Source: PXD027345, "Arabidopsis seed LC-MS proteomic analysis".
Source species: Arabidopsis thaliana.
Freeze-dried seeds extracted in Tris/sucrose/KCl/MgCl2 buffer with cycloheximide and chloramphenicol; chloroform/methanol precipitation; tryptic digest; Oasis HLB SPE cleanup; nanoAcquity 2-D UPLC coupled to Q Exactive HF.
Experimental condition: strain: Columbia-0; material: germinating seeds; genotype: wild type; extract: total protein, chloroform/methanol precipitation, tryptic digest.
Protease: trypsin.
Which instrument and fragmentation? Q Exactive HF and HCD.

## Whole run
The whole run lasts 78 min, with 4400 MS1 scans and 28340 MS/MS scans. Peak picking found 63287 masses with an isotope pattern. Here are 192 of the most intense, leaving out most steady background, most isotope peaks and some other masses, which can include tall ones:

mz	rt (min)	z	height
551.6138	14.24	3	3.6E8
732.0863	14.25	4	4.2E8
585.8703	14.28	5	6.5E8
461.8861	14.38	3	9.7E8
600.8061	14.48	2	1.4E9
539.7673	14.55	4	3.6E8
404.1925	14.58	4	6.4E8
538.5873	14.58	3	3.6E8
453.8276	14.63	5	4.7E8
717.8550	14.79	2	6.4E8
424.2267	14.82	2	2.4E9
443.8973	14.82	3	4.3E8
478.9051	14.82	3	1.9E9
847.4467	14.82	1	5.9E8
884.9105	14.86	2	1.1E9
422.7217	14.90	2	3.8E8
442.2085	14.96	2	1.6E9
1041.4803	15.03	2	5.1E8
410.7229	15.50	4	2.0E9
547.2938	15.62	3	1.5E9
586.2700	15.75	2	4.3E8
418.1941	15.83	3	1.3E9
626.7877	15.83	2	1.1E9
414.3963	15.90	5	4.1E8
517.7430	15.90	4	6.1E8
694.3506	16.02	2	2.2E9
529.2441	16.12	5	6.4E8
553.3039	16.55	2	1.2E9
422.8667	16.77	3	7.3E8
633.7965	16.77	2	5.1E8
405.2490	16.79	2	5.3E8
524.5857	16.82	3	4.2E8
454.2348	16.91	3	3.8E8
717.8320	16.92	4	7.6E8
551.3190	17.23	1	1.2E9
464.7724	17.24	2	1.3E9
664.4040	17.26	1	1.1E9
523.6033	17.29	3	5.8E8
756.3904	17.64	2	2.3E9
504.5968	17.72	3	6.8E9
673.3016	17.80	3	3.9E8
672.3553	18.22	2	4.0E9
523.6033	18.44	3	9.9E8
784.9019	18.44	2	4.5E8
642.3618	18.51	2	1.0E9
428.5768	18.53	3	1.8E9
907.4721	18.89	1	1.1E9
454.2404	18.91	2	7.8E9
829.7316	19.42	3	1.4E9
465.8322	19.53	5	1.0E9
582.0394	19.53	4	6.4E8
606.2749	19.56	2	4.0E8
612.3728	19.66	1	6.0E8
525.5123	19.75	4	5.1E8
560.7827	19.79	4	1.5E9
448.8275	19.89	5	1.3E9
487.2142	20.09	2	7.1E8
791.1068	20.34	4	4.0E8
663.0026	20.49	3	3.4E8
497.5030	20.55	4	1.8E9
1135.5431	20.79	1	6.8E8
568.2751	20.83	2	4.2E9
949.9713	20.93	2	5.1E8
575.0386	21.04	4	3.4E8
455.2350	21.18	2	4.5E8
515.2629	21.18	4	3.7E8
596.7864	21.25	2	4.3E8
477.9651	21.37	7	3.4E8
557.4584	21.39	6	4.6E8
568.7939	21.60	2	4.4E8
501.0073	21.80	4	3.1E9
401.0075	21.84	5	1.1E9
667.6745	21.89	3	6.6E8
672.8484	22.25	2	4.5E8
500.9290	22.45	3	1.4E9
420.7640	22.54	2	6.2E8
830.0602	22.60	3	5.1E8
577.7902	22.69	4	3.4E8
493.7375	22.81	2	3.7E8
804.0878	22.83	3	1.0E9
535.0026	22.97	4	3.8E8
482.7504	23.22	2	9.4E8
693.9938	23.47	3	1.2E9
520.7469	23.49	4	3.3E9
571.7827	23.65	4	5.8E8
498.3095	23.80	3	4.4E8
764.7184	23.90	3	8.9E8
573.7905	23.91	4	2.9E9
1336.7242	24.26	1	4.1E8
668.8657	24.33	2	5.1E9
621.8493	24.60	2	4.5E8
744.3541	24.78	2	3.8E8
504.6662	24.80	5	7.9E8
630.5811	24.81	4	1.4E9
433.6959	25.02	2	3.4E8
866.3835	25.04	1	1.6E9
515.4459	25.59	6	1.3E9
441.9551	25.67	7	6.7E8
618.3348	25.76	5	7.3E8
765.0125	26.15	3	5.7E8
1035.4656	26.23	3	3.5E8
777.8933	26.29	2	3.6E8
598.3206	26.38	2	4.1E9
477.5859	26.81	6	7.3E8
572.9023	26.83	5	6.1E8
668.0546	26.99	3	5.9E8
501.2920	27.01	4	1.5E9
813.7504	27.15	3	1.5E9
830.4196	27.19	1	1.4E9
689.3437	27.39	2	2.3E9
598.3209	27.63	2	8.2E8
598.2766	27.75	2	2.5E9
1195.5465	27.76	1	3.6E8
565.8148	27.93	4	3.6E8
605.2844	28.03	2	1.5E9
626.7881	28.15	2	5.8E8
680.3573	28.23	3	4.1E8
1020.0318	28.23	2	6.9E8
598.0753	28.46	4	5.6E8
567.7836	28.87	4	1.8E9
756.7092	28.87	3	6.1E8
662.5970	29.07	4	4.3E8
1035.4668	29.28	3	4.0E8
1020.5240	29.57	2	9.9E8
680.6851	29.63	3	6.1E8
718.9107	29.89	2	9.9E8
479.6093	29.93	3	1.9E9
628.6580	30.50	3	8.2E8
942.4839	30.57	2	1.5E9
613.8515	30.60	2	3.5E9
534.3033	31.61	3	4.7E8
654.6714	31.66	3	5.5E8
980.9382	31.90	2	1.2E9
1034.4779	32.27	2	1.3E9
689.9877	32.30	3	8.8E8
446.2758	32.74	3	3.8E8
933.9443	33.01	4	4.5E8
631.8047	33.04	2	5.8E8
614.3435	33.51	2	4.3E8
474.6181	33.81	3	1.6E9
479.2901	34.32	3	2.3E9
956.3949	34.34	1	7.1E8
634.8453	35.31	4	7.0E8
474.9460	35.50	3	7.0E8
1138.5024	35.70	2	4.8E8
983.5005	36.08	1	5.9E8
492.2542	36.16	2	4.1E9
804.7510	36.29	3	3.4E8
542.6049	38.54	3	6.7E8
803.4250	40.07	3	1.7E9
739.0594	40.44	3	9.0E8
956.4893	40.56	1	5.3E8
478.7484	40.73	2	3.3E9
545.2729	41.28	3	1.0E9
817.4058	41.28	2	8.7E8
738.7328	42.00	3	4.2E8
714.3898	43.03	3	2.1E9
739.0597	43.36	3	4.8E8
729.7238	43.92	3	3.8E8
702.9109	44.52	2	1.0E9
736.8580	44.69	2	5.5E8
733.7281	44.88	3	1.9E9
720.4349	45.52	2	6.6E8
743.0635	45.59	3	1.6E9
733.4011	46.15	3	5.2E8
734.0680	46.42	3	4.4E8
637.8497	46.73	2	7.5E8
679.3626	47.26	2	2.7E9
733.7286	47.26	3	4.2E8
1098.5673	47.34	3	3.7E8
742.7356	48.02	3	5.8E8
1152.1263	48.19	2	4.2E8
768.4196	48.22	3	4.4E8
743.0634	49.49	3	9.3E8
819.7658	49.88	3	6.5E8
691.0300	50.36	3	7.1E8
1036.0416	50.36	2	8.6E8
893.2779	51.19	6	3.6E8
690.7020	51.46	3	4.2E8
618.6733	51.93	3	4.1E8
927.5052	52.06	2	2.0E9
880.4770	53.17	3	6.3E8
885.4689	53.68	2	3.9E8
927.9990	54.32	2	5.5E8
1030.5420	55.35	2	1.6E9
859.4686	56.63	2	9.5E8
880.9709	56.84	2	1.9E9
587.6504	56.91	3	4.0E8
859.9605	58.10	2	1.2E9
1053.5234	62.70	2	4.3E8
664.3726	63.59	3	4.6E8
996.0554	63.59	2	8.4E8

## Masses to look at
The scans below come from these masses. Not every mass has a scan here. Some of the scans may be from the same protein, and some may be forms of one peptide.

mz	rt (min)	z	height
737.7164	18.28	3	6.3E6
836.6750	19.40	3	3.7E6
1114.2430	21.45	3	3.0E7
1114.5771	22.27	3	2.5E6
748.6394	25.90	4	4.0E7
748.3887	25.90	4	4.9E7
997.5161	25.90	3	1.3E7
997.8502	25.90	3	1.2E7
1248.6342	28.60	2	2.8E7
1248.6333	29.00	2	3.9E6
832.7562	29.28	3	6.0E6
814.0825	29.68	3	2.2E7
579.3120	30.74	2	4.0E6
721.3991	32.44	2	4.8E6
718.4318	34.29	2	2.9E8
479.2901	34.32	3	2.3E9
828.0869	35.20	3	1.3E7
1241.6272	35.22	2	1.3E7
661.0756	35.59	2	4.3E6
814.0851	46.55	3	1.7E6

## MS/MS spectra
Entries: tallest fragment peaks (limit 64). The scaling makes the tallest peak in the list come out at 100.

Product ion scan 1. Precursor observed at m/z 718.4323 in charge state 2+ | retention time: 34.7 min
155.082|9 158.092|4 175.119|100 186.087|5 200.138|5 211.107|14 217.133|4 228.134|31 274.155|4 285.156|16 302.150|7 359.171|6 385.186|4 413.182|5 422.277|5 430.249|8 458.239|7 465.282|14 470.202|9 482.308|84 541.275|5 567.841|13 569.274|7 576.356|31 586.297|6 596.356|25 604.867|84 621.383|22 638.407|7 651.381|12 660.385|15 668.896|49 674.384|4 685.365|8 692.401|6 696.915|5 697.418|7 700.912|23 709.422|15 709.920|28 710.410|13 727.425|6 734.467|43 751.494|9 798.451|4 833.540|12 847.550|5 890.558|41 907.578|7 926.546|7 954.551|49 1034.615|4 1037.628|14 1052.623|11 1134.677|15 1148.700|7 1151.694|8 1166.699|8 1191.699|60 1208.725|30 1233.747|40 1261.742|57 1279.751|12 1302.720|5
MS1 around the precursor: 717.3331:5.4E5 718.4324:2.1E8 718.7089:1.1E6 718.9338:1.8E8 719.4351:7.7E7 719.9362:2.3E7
Labelled peaks:
  175.119 y1
  482.308 y4
  638.407 y5
  751.494 y6
  907.578 y8
  1151.694 y10
  576.356 y10²⁺
  1208.725 y11
  604.867 y11²⁺
  668.896 y12²⁺
  228.134 b2
  285.156 b3
  586.297 b6
  685.365 b7
  798.451 b8
  954.551 b9
  1261.742 b12
  158.092 y1-NH3
  465.282 y4-NH3
  621.383 y5-NH3
  734.467 y6-NH3
  833.540 y7-NH3
  890.558 y8-NH3
  1037.628 y9-NH3
  1134.677 y10-NH3
  567.841 y10-NH3²⁺
  1191.699 y11-NH3
  596.356 y11-NH3²⁺
  660.385 y12-NH3²⁺
  211.107 b2-NH3
  569.274 b6-NH3
  200.138 a2
  1233.747 a12
  709.422 precursor-H2O²⁺
  709.920 precursor-NH3²⁺
  155.082 internal GP
  186.087 internal QG
  302.150 internal GPF
  359.171 internal GPFG
Best hit: VQGPFGVIRPPLR
Probability: 99%

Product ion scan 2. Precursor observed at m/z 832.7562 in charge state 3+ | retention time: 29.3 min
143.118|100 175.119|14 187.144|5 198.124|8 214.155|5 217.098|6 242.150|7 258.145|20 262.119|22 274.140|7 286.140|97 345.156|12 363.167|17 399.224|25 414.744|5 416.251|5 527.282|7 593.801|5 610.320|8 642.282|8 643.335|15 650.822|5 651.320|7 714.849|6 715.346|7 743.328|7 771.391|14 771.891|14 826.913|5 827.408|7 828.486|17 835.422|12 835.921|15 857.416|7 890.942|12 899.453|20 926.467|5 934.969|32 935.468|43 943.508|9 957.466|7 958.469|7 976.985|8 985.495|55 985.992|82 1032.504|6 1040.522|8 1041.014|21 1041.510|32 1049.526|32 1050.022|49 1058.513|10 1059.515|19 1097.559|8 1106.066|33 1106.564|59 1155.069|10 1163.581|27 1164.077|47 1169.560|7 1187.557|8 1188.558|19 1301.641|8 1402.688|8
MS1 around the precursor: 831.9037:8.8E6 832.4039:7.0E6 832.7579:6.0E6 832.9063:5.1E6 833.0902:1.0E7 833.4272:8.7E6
Labelled peaks:
  175.119 y1
  828.486 y7
  414.744 y7²⁺
  943.508 y8
  593.801 y10²⁺
  650.822 y11²⁺
  714.849 y12²⁺
  771.391 y13²⁺
  835.422 y14²⁺
  899.453 y15²⁺
  934.969 y16²⁺
  985.495 y17²⁺
  1049.526 y18²⁺
  1106.066 y19²⁺
  1163.581 y20²⁺
  286.140 b2
  399.224 b3
  527.282 b4
  1040.522 y9-H2O
  1041.510 y9-NH3
  1169.560 y10-NH3
  826.913 y14-NH3²⁺
  890.942 y15-NH3²⁺
  976.985 y17-NH3²⁺
  1041.014 y18-NH3²⁺
  1097.559 y19-NH3²⁺
  1155.069 y20-NH3²⁺
  610.320 b5-H2O
  143.118 a1
  258.145 a2
  214.155 internal LQ-CO
  242.150 internal LQ
  651.320 y11²⁺ isotope
  715.346 y12²⁺ isotope
  771.891 y13²⁺ isotope
  827.408 y14-NH3²⁺ isotope
  835.921 y14²⁺ isotope
  935.468 y16²⁺ isotope
  985.992 y17²⁺ isotope
  1050.022 y18²⁺ isotope
  1106.564 y19²⁺ isotope
  1164.077 y20²⁺ isotope
Best hit: [+57.0215]-IDLQTAQQLQNQDDNRGNIVR
Probability: 85%
Next best: something else (15%)

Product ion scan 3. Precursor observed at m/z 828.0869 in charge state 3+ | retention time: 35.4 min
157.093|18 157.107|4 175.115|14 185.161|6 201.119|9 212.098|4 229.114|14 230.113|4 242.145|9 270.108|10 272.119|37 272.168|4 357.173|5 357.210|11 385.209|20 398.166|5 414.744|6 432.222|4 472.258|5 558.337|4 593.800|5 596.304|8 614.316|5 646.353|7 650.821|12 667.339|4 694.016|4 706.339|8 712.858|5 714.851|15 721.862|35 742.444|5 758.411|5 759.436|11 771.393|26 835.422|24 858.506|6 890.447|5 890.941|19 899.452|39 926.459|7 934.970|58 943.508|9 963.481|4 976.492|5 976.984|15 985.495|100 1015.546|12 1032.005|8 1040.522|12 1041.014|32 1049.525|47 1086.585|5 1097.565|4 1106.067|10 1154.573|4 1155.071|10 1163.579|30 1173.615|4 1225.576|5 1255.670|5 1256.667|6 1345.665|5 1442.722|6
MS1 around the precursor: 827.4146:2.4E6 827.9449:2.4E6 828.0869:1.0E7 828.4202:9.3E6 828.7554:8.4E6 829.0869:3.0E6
Compared with scan 2, this peptide measures about 14.01 Da lighter. The peaks in common include that scan's y13²⁺, y14²⁺, y15²⁺, y16²⁺, y17²⁺, y18²⁺, y19²⁺ and y20²⁺. Moved by the same mass: scan 2's b3 to 385.209.
Labelled peaks:
  558.337 y5
  414.744 y7²⁺
  943.508 y8
  472.258 y8²⁺
  593.800 y10²⁺
  650.821 y11²⁺
  714.851 y12²⁺
  771.393 y13²⁺
  835.422 y14²⁺
  899.452 y15²⁺
  934.970 y16²⁺
  985.495 y17²⁺
  1049.525 y18²⁺
  1106.067 y19²⁺
  1163.579 y20²⁺
  385.209 b3
  614.316 b5
  1154.573 b20²⁺
  157.107 y1-H2O
  1040.522 y9-H2O
  706.339 y12-NH3²⁺
  890.447 y15-H2O²⁺
  890.941 y15-NH3²⁺
  926.459 y16-NH3²⁺
  976.492 y17-H2O²⁺
  976.984 y17-NH3²⁺
  1041.014 y18-NH3²⁺
  1155.071 y20-NH3²⁺
  596.304 b5-H2O
  667.339 b6-H2O
  357.210 a3
  230.113 internal QT
Best hit: [+43.0058]-IDLQTAQQLQNQDDNRGNIVR
Probability: 90%

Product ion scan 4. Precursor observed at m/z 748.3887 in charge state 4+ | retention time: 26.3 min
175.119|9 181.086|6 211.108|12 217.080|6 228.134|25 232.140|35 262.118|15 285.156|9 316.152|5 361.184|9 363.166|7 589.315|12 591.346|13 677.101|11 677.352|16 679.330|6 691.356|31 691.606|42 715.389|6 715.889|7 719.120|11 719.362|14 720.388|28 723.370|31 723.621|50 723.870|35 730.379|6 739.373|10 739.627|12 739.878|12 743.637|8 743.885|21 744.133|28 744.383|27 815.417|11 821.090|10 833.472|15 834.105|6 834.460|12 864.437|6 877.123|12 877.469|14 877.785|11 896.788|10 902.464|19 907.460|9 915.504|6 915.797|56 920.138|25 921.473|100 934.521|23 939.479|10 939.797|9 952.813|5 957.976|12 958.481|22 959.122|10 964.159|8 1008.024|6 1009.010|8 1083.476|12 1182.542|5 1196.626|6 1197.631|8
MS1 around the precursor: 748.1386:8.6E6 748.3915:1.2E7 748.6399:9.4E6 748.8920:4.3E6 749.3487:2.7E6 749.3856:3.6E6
Labelled peaks:
  175.119 y1
  232.140 y2
  361.184 y3
  679.330 y17³⁺
  821.090 y21³⁺
  902.464 y23³⁺
  677.101 y23⁴⁺
  921.473 y24³⁺
  691.356 y24⁴⁺
  964.159 y25³⁺
  723.370 y25⁴⁺
  228.134 b2
  285.156 b3
  834.105 b22³⁺
  877.123 b23³⁺
  920.138 b24³⁺
  211.108 b2-NH3
  743.637 precursor-H2O⁴⁺
  743.885 precursor-NH3⁴⁺
  677.352 y23⁴⁺ isotope
  691.606 y24⁴⁺ isotope
  723.621 y25⁴⁺ isotope
  723.870 y25⁴⁺ 2nd isotope
  744.133 precursor-NH3⁴⁺ isotope
  744.383 precursor-NH3⁴⁺ 2nd isotope
Best hit: VQGPFGVIRPPLRGQRPQEEEEEEGR at M+1
Probability: 85%
Next best: something else (15%)

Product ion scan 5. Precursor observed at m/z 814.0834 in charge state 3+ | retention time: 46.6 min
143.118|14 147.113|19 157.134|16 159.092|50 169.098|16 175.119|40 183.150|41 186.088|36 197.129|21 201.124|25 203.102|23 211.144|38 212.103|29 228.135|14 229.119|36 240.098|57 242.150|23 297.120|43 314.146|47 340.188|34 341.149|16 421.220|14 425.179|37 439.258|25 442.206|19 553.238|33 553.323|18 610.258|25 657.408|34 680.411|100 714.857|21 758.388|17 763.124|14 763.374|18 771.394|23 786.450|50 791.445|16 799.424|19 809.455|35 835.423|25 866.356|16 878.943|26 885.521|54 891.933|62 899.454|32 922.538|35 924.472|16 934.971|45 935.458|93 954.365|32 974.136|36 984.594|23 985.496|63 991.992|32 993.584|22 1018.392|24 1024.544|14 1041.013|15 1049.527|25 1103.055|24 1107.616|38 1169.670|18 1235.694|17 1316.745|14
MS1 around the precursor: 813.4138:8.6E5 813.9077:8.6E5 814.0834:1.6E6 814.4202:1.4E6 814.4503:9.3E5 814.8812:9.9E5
Labelled peaks:
  175.119 y1
  714.857 y12²⁺
  771.394 y13²⁺
  835.423 y14²⁺
  899.454 y15²⁺
  934.971 y16²⁺
  985.496 y17²⁺
  1049.527 y18²⁺
  229.119 b2
  1041.013 y18-NH3²⁺
  201.124 a2
Best hit: IDLQTAQQLQNQDDNRGNIVR at M+1
Probability: 90%

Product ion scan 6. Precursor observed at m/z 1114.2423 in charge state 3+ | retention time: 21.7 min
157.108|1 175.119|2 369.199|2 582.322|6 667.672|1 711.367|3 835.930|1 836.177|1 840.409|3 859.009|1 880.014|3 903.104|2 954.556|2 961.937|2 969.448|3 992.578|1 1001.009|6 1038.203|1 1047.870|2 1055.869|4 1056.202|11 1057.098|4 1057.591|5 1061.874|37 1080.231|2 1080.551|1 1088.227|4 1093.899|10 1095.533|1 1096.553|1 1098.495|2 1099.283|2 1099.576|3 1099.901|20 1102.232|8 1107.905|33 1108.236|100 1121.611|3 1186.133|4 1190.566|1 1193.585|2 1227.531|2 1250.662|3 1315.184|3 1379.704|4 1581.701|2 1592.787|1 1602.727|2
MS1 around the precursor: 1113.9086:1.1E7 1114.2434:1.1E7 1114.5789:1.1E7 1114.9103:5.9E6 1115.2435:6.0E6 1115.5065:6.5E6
Labelled peaks:
  175.119 y1
  369.199 y3
  582.322 y5
  711.367 y6
  840.409 y7
  969.448 y8
  1098.495 y9
  1227.531 y10
  1581.701 y13
  961.937 y16²⁺
  1096.553 y18²⁺
  1193.585 y20²⁺
  1038.203 y27³⁺
  954.556 b9
  880.014 b16²⁺
  992.578 b18²⁺
  1057.098 b19²⁺
  1121.611 b20²⁺
  1186.133 b21²⁺
  1250.662 b22²⁺
  1315.184 b23²⁺
  1379.704 b24²⁺
  157.108 y1-H2O
  1107.905 precursor-H2O³⁺
  1108.236 precursor-NH3³⁺
  1057.591 b19²⁺ isotope
Best hit: VQGPFGVIRPPLRGQRPQEEEEEEGRHGR at M+1
Probability: 90%

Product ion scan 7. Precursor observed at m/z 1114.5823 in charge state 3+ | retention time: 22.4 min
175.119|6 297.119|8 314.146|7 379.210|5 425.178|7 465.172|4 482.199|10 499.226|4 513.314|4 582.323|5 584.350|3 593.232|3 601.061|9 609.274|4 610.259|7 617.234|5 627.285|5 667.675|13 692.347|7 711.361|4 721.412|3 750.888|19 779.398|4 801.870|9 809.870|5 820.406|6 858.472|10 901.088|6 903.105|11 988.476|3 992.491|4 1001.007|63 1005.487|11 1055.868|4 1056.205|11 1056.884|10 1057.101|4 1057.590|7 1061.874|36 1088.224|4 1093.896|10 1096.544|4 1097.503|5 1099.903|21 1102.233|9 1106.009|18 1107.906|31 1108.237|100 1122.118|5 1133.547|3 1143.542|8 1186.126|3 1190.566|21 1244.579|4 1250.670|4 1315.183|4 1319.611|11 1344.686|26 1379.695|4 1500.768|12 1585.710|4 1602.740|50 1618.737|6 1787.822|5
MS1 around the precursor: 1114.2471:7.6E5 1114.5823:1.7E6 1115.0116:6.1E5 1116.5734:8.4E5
Labelled peaks:
  175.119 y1
  582.323 y5
  711.361 y6
  1096.544 y18²⁺
  1057.101 b19²⁺
  1186.126 b21²⁺
  1250.670 b22²⁺
  1315.183 b23²⁺
  1379.695 b24²⁺
  1107.906 precursor-H2O³⁺
  1108.237 precursor-NH3³⁺
Best hit: VQGPFGVIRPPLRGQRPQEEEEEEGRHGR at M+2
Probability: 85%
Next best: something else (15%)

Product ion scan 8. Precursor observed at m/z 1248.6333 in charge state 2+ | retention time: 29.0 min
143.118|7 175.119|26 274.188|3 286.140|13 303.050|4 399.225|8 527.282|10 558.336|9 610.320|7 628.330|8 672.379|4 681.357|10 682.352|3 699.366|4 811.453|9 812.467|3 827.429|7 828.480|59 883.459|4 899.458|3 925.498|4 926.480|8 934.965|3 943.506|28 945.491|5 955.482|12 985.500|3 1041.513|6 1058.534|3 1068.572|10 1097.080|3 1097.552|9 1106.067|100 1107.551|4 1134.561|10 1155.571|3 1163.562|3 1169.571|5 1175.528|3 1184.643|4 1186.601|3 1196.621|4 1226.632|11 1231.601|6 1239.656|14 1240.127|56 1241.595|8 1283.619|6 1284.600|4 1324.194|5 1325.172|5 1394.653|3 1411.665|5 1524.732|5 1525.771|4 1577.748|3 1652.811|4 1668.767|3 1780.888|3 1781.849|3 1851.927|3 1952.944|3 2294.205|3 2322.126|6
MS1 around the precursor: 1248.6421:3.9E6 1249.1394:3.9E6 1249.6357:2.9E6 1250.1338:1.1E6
The same neutral mass as scan 2, at another charge and at about the same time. Shared peaks include that scan's y1, y7, y8, y15²⁺, y16²⁺, y17²⁺, y19²⁺ and y20²⁺.
Labelled peaks:
  175.119 y1
  274.188 y2
  558.336 y5
  828.480 y7
  943.506 y8
  1058.534 y9
  1186.601 y10
  899.458 y15²⁺
  934.965 y16²⁺
  985.500 y17²⁺
  1106.067 y19²⁺
  1163.562 y20²⁺
  286.140 b2
  399.225 b3
  527.282 b4
  628.330 b5
  699.366 b6
  827.429 b7
  955.482 b8
  1068.572 b9
  1196.621 b10
  1668.767 b14
  2322.126 b20
  811.453 y7-NH3
  925.498 y8-H2O
  926.480 y8-NH3
  1041.513 y9-NH3
  1169.571 y10-NH3
  1283.619 y11-NH3
  1411.665 y12-NH3
  1524.732 y13-NH3
  1652.811 y14-NH3
  1780.888 y15-NH3
  1851.927 y16-NH3
  1952.944 y17-NH3
  1097.552 y19-NH3²⁺
  610.320 b5-H2O
  681.357 b6-H2O
  143.118 a1
  1240.127 precursor-NH3²⁺
Best hit: [+57.0215]-IDLQTAQQLQNQDDNRGNIVR
Probability: 80%
Next best: ID[+57.0215]LQTAQQLQNQDDNRGNIVR (5%); something else (15%)
The doubt is over which residue is modified.

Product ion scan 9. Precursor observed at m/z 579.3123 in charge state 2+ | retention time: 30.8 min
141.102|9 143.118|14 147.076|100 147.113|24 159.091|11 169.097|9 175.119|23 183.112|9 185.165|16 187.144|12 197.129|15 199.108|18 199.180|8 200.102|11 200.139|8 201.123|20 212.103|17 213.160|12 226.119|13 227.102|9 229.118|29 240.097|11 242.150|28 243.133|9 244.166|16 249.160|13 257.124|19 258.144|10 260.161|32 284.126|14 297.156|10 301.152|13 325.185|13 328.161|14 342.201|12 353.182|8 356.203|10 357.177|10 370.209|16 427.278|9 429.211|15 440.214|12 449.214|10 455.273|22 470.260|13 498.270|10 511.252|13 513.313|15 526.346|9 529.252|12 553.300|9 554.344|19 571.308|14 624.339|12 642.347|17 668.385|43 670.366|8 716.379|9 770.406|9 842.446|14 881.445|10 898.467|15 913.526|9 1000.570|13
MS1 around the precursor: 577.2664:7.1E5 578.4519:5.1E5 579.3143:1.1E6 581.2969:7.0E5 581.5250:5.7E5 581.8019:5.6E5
Labelled peaks:
  147.076 y1
  260.161 y2
  229.118 b2
  342.201 b3
  470.260 b4
  571.308 b5
  642.347 b6
  770.406 b7
  898.467 b8
  242.150 y2-H2O
  243.133 y2-NH3
  370.209 y3-H2O
  498.270 y4-H2O
  553.300 b5-H2O
  624.339 b6-H2O
  881.445 b8-NH3
  201.123 a2
  301.152 internal QTA
  328.161 internal AQQ
  357.177 internal DLQ
  429.211 internal QTAQ
Best hit: IDLQTAQQLQ
Probability: 99%

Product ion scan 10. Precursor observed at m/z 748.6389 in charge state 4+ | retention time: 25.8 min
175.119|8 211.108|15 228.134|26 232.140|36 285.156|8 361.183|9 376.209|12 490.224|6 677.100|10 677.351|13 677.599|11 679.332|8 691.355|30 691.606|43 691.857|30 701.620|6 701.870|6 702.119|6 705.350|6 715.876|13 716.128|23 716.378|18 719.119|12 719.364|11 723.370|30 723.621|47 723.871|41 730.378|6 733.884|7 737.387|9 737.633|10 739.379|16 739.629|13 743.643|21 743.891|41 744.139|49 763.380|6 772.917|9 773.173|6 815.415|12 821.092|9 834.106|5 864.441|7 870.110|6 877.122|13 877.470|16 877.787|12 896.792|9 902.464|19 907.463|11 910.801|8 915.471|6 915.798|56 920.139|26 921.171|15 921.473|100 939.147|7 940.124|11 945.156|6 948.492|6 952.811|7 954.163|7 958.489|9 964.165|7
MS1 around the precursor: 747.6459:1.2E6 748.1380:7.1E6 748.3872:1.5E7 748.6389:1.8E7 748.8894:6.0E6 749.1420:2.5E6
Labelled peaks:
  175.119 y1
  232.140 y2
  361.183 y3
  490.224 y4
  679.332 y17³⁺
  821.092 y21³⁺
  870.110 y22³⁺
  902.464 y23³⁺
  677.100 y23⁴⁺
  921.473 y24³⁺
  691.355 y24⁴⁺
  964.165 y25³⁺
  723.370 y25⁴⁺
  228.134 b2
  285.156 b3
  834.106 b22³⁺
  877.122 b23³⁺
  920.139 b24³⁺
  939.147 b25³⁺
  211.108 b2-NH3
  677.351 y23⁴⁺ isotope
  677.599 y23⁴⁺ 2nd isotope
  691.606 y24⁴⁺ isotope
  691.857 y24⁴⁺ 2nd isotope
  723.621 y25⁴⁺ isotope
  723.871 y25⁴⁺ 2nd isotope
Best hit: VQGPFGVIRPPLRGQRPQEEEEEEGR at M+2
Probability: 85%
Next best: something else (15%)

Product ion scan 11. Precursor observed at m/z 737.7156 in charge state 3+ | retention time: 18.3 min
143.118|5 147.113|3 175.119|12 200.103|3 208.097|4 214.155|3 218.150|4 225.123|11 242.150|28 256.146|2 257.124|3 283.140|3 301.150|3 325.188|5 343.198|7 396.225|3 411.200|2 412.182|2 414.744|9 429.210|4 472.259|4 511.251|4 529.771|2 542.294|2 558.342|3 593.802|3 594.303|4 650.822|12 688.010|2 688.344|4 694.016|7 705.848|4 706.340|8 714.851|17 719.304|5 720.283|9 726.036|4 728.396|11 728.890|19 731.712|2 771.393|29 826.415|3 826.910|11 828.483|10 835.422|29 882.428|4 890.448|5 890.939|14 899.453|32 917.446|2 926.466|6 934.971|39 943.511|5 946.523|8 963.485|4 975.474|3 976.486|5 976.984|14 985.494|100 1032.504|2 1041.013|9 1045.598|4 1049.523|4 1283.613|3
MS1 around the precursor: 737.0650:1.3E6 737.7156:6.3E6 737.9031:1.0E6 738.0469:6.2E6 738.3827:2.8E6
Compared with scan 2, the neutral mass is about 285.12 Da lighter. Shared peaks include that scan's y11²⁺, y12²⁺, y13²⁺, y14²⁺, y15²⁺, y16²⁺, y17²⁺ and y18²⁺.
Labelled peaks:
  175.119 y1
  558.342 y5
  828.483 y7
  414.744 y7²⁺
  943.511 y8
  472.259 y8²⁺
  529.771 y9²⁺
  593.802 y10²⁺
  650.822 y11²⁺
  714.851 y12²⁺
  771.393 y13²⁺
  835.422 y14²⁺
  899.453 y15²⁺
  934.971 y16²⁺
  985.494 y17²⁺
  1049.523 y18²⁺
  242.150 b2
  343.198 b3
  542.294 b5
  1283.613 y11-NH3
  705.848 y12-H2O²⁺
  706.340 y12-NH3²⁺
  826.415 y14-H2O²⁺
  826.910 y14-NH3²⁺
  890.448 y15-H2O²⁺
  890.939 y15-NH3²⁺
  976.486 y17-H2O²⁺
  976.984 y17-NH3²⁺
  1041.013 y18-NH3²⁺
  225.123 b2-NH3
  325.188 b3-H2O
  396.225 b4-H2O
  214.155 a2
  731.712 precursor-H2O³⁺
  200.103 internal AQ
  257.124 internal QQ
  283.140 internal QTA-H2O
  301.150 internal QTA
  429.210 internal QTAQ
  594.303 y10²⁺ isotope
Best hit: LQTAQQLQNQDDNRGNIVR
Probability: 99%

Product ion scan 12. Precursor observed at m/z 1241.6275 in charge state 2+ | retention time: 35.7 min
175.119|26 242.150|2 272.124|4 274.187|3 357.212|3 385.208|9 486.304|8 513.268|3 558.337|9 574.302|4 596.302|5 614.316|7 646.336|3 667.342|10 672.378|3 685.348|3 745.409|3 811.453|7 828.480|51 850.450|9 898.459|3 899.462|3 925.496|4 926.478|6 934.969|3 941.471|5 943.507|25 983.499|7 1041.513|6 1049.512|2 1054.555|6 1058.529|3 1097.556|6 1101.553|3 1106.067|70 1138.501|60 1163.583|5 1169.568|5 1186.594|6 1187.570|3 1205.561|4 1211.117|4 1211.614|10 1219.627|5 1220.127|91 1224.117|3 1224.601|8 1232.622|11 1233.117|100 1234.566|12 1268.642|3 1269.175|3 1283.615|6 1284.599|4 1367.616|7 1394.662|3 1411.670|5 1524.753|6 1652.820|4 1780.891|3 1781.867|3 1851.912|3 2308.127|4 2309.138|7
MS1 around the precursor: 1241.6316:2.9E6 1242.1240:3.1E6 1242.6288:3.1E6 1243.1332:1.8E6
The same neutral mass as scan 3, at another charge and at about the same time. Shared peaks include that scan's b3, b5, y5, y8, y16²⁺, y19²⁺ and y20²⁺.
Labelled peaks:
  175.119 y1
  274.187 y2
  558.337 y5
  828.480 y7
  943.507 y8
  1058.529 y9
  1186.594 y10
  934.969 y16²⁺
  1106.067 y19²⁺
  1163.583 y20²⁺
  272.124 b2
  385.208 b3
  513.268 b4
  614.316 b5
  685.348 b6
  941.471 b8
  1054.555 b9
  2308.127 b20
  811.453 y7-NH3
  925.496 y8-H2O
  926.478 y8-NH3
  1041.513 y9-NH3
  1169.568 y10-NH3
  1283.615 y11-NH3
  1411.670 y12-NH3
  1524.753 y13-NH3
  1652.820 y14-NH3
  1851.912 y16-NH3
  1097.556 y19-NH3²⁺
  2309.138 y20-NH3
  596.302 b5-H2O
  667.342 b6-H2O
  357.212 a3
  1232.622 precursor-H2O²⁺
  1233.117 precursor-NH3²⁺
  242.150 internal LQ
Best hit: [+43.0058]-IDLQTAQQLQNQDDNRGNIVR
Probability: 85%
Next best: something else (15%)

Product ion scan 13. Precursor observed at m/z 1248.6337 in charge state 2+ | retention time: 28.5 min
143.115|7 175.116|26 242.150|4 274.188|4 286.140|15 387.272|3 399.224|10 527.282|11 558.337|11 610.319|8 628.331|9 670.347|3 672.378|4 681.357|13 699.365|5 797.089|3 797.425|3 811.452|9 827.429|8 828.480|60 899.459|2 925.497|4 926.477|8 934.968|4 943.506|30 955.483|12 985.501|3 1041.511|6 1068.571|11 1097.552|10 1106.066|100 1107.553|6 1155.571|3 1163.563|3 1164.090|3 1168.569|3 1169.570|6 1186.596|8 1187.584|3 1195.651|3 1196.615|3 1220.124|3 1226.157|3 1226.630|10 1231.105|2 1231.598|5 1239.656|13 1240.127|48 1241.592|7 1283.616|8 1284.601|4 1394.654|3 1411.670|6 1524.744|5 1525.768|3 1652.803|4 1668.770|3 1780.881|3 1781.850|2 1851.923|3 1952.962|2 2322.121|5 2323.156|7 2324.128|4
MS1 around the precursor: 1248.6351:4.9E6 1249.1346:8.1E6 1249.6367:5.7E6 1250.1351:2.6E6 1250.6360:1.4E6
Same neutral mass as scan 2, at another charge. Recurring here: scan 2's b4, y1, y7, y8, y15²⁺, y16²⁺, y17²⁺ and y19²⁺.
Labelled peaks:
  175.116 y1
  274.188 y2
  387.272 y3
  558.337 y5
  828.480 y7
  943.506 y8
  1186.596 y10
  899.459 y15²⁺
  934.968 y16²⁺
  985.501 y17²⁺
  1106.066 y19²⁺
  286.140 b2
  399.224 b3
  527.282 b4
  628.331 b5
  699.365 b6
  827.429 b7
  955.483 b8
  1068.571 b9
  1196.615 b10
  1668.770 b14
  2322.121 b20
  811.452 y7-NH3
  925.497 y8-H2O
  926.477 y8-NH3
  1041.511 y9-NH3
  1168.569 y10-H2O
  1169.570 y10-NH3
  1283.616 y11-NH3
  1411.670 y12-NH3
  1524.744 y13-NH3
  1652.803 y14-NH3
  1780.881 y15-NH3
  1851.923 y16-NH3
  1952.962 y17-NH3
  1097.552 y19-NH3²⁺
  610.319 b5-H2O
  681.357 b6-H2O
  143.115 a1
  1240.127 precursor-NH3²⁺
  242.150 internal LQ
Best hit: [+57.0215]-IDLQTAQQLQNQDDNRGNIVR
Probability: 70%
Next best: something else (30%)

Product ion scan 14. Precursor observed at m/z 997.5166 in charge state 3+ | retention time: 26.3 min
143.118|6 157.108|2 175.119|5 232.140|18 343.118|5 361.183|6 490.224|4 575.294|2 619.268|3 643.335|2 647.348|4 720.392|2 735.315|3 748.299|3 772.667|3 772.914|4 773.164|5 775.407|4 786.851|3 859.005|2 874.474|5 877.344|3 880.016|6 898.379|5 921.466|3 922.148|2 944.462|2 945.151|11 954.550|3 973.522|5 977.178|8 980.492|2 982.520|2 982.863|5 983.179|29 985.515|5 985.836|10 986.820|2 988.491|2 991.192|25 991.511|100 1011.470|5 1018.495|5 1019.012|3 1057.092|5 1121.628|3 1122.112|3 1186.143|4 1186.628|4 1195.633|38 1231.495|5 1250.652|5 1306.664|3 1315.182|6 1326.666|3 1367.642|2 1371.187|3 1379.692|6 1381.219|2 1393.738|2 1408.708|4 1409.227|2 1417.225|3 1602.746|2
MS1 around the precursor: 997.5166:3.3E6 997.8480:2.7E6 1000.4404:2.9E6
Labelled peaks:
  175.119 y1
  232.140 y2
  361.183 y3
  490.224 y4
  619.268 y5
  748.299 y6
  877.344 y7
  1231.495 y10
  786.851 y13²⁺
  1018.495 y17²⁺
  921.466 y24³⁺
  954.550 b9
  880.016 b16²⁺
  1057.092 b19²⁺
  1121.628 b20²⁺
  1186.143 b21²⁺
  1250.652 b22²⁺
  1315.182 b23²⁺
  1379.692 b24²⁺
  157.108 y1-H2O
  1306.664 b23-NH3²⁺
  1371.187 b24-NH3²⁺
  991.192 precursor-H2O³⁺
  991.511 precursor-NH3³⁺
Best hit: VQGPFGVIRPPLRGQRPQEEEEEEGR at M+1
Probability: 90%

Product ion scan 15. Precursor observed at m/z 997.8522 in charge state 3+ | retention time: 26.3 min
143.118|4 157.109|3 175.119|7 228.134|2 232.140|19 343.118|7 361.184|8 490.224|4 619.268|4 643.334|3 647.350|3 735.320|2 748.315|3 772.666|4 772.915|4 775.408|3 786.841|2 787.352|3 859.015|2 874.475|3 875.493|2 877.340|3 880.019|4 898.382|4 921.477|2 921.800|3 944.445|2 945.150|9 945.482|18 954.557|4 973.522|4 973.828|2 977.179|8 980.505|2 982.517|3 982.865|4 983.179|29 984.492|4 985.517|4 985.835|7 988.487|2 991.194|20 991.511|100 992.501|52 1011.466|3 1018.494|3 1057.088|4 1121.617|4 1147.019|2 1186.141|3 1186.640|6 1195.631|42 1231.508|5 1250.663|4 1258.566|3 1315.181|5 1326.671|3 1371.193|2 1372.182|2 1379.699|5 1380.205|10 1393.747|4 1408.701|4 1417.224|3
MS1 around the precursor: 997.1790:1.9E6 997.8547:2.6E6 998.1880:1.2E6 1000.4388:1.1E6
Labelled peaks:
  175.119 y1
  232.140 y2
  361.184 y3
  490.224 y4
  619.268 y5
  748.315 y6
  877.340 y7
  1231.508 y10
  786.841 y13²⁺
  1018.494 y17²⁺
  921.477 y24³⁺
  228.134 b2
  954.557 b9
  880.019 b16²⁺
  1057.088 b19²⁺
  1121.617 b20²⁺
  1186.141 b21²⁺
  1250.663 b22²⁺
  1315.181 b23²⁺
  1379.699 b24²⁺
  157.109 y1-H2O
  1371.193 b24-NH3²⁺
  991.511 precursor-NH3³⁺
  1186.640 b21²⁺ isotope
  1380.205 b24²⁺ isotope
Best hit: VQGPFGVIRPPLRGQRPQEEEEEEGR at M+2
Probability: 90%

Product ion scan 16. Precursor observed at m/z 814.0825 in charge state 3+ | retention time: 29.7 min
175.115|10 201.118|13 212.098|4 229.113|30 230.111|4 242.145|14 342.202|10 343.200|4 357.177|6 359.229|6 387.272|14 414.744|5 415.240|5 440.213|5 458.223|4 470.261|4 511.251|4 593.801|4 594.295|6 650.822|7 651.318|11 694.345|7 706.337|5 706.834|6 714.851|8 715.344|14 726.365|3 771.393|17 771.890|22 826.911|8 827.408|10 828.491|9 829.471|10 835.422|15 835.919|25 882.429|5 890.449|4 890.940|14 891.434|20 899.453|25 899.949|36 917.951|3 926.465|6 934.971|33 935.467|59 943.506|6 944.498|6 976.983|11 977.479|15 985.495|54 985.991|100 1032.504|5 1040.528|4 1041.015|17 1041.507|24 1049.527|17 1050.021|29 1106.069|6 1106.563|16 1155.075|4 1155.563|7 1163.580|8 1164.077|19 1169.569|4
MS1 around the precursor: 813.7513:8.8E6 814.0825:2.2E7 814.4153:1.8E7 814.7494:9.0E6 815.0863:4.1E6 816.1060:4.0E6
Labelled peaks:
  387.272 y3
  828.491 y7
  414.744 y7²⁺
  943.506 y8
  593.801 y10²⁺
  650.822 y11²⁺
  714.851 y12²⁺
  771.393 y13²⁺
  835.919 y14²⁺
  899.949 y15²⁺
  935.467 y16²⁺
  985.991 y17²⁺
  1050.021 y18²⁺
  1106.563 y19²⁺
  1164.077 y20²⁺
  342.202 b3
  470.261 b4
  899.453 b8
  1040.528 y9-H2O
  1041.507 y9-NH3
  1169.569 y10-NH3
  706.337 y12-NH3²⁺
  826.911 y14-H2O²⁺
  827.408 y14-NH3²⁺
  890.940 y15-H2O²⁺
  891.434 y15-NH3²⁺
  976.983 y17-H2O²⁺
  977.479 y17-NH3²⁺
  1041.015 y18-H2O²⁺
  1155.075 y20-H2O²⁺
  1155.563 y20-NH3²⁺
  882.429 b8-NH3
  343.200 internal LQT
  357.177 internal DLQ
  458.223 internal DLQT
  651.318 y11²⁺ isotope
  706.834 y12-NH3²⁺ isotope
  771.890 y13²⁺ isotope
Best hit: IDLQTAQQ[+0.9840]LQNQDDNRGNIVR
Probability: 30%
Next best: IDLQTAQQLQNQDDNRGN[+0.9840]IVR (25%); IDLQTAQQLQN[+0.9840]QDDNRGNIVR (20%); IDLQTAQQLQNQDDN[+0.9840]RGNIVR (10%); something else (15%)
The doubt is over which residue is modified.

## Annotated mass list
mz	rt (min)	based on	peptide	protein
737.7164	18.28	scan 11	LQTAQQLQNQDDNRGNIVR	CRA1
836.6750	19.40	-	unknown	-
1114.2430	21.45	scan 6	VQGPFGVIRPPLRGQRPQEEEEEEGRHGR at M+1	CRA1
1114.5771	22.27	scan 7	VQGPFGVIRPPLRGQRPQEEEEEEGRHGR at M+2	CRA1
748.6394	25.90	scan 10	VQGPFGVIRPPLRGQRPQEEEEEEGR at M+2	CRA1
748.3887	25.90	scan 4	VQGPFGVIRPPLRGQRPQEEEEEEGR at M+1	CRA1
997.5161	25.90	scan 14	VQGPFGVIRPPLRGQRPQEEEEEEGR at M+1	CRA1
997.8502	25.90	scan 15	VQGPFGVIRPPLRGQRPQEEEEEEGR at M+2	CRA1
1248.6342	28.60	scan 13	[+57.0215]-IDLQTAQQLQNQDDNRGNIVR (uncertain)	CRA1, if the peptide is right
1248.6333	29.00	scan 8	[+57.0215]-IDLQTAQQLQNQDDNRGNIVR (site uncertain)	CRA1
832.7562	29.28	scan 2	[+57.0215]-IDLQTAQQLQNQDDNRGNIVR	CRA1
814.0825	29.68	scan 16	IDLQTAQQ[+0.9840]LQNQDDNRGNIVR (site uncertain)	CRA1
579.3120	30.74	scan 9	IDLQTAQQLQ	CRA1
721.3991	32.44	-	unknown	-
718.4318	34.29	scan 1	VQGPFGVIRPPLR	CRA1
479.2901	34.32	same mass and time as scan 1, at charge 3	VQGPFGVIRPPLR	CRA1
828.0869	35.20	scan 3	[+43.0058]-IDLQTAQQLQNQDDNRGNIVR	CRA1
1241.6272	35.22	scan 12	[+43.0058]-IDLQTAQQLQNQDDNRGNIVR	CRA1
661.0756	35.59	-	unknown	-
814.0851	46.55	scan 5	IDLQTAQQLQNQDDNRGNIVR at M+1	CRA1

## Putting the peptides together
- Scans 1, 2, 3, 4, 5, 6, 7, 8, 9, 10, 11, 12, 14, 15 and 16: 6 peptides of 12S seed storage protein CRA1 (CRA1, P15455). These scans cover residues 230-279 of its 472 residues. Scan 13 may belong here too.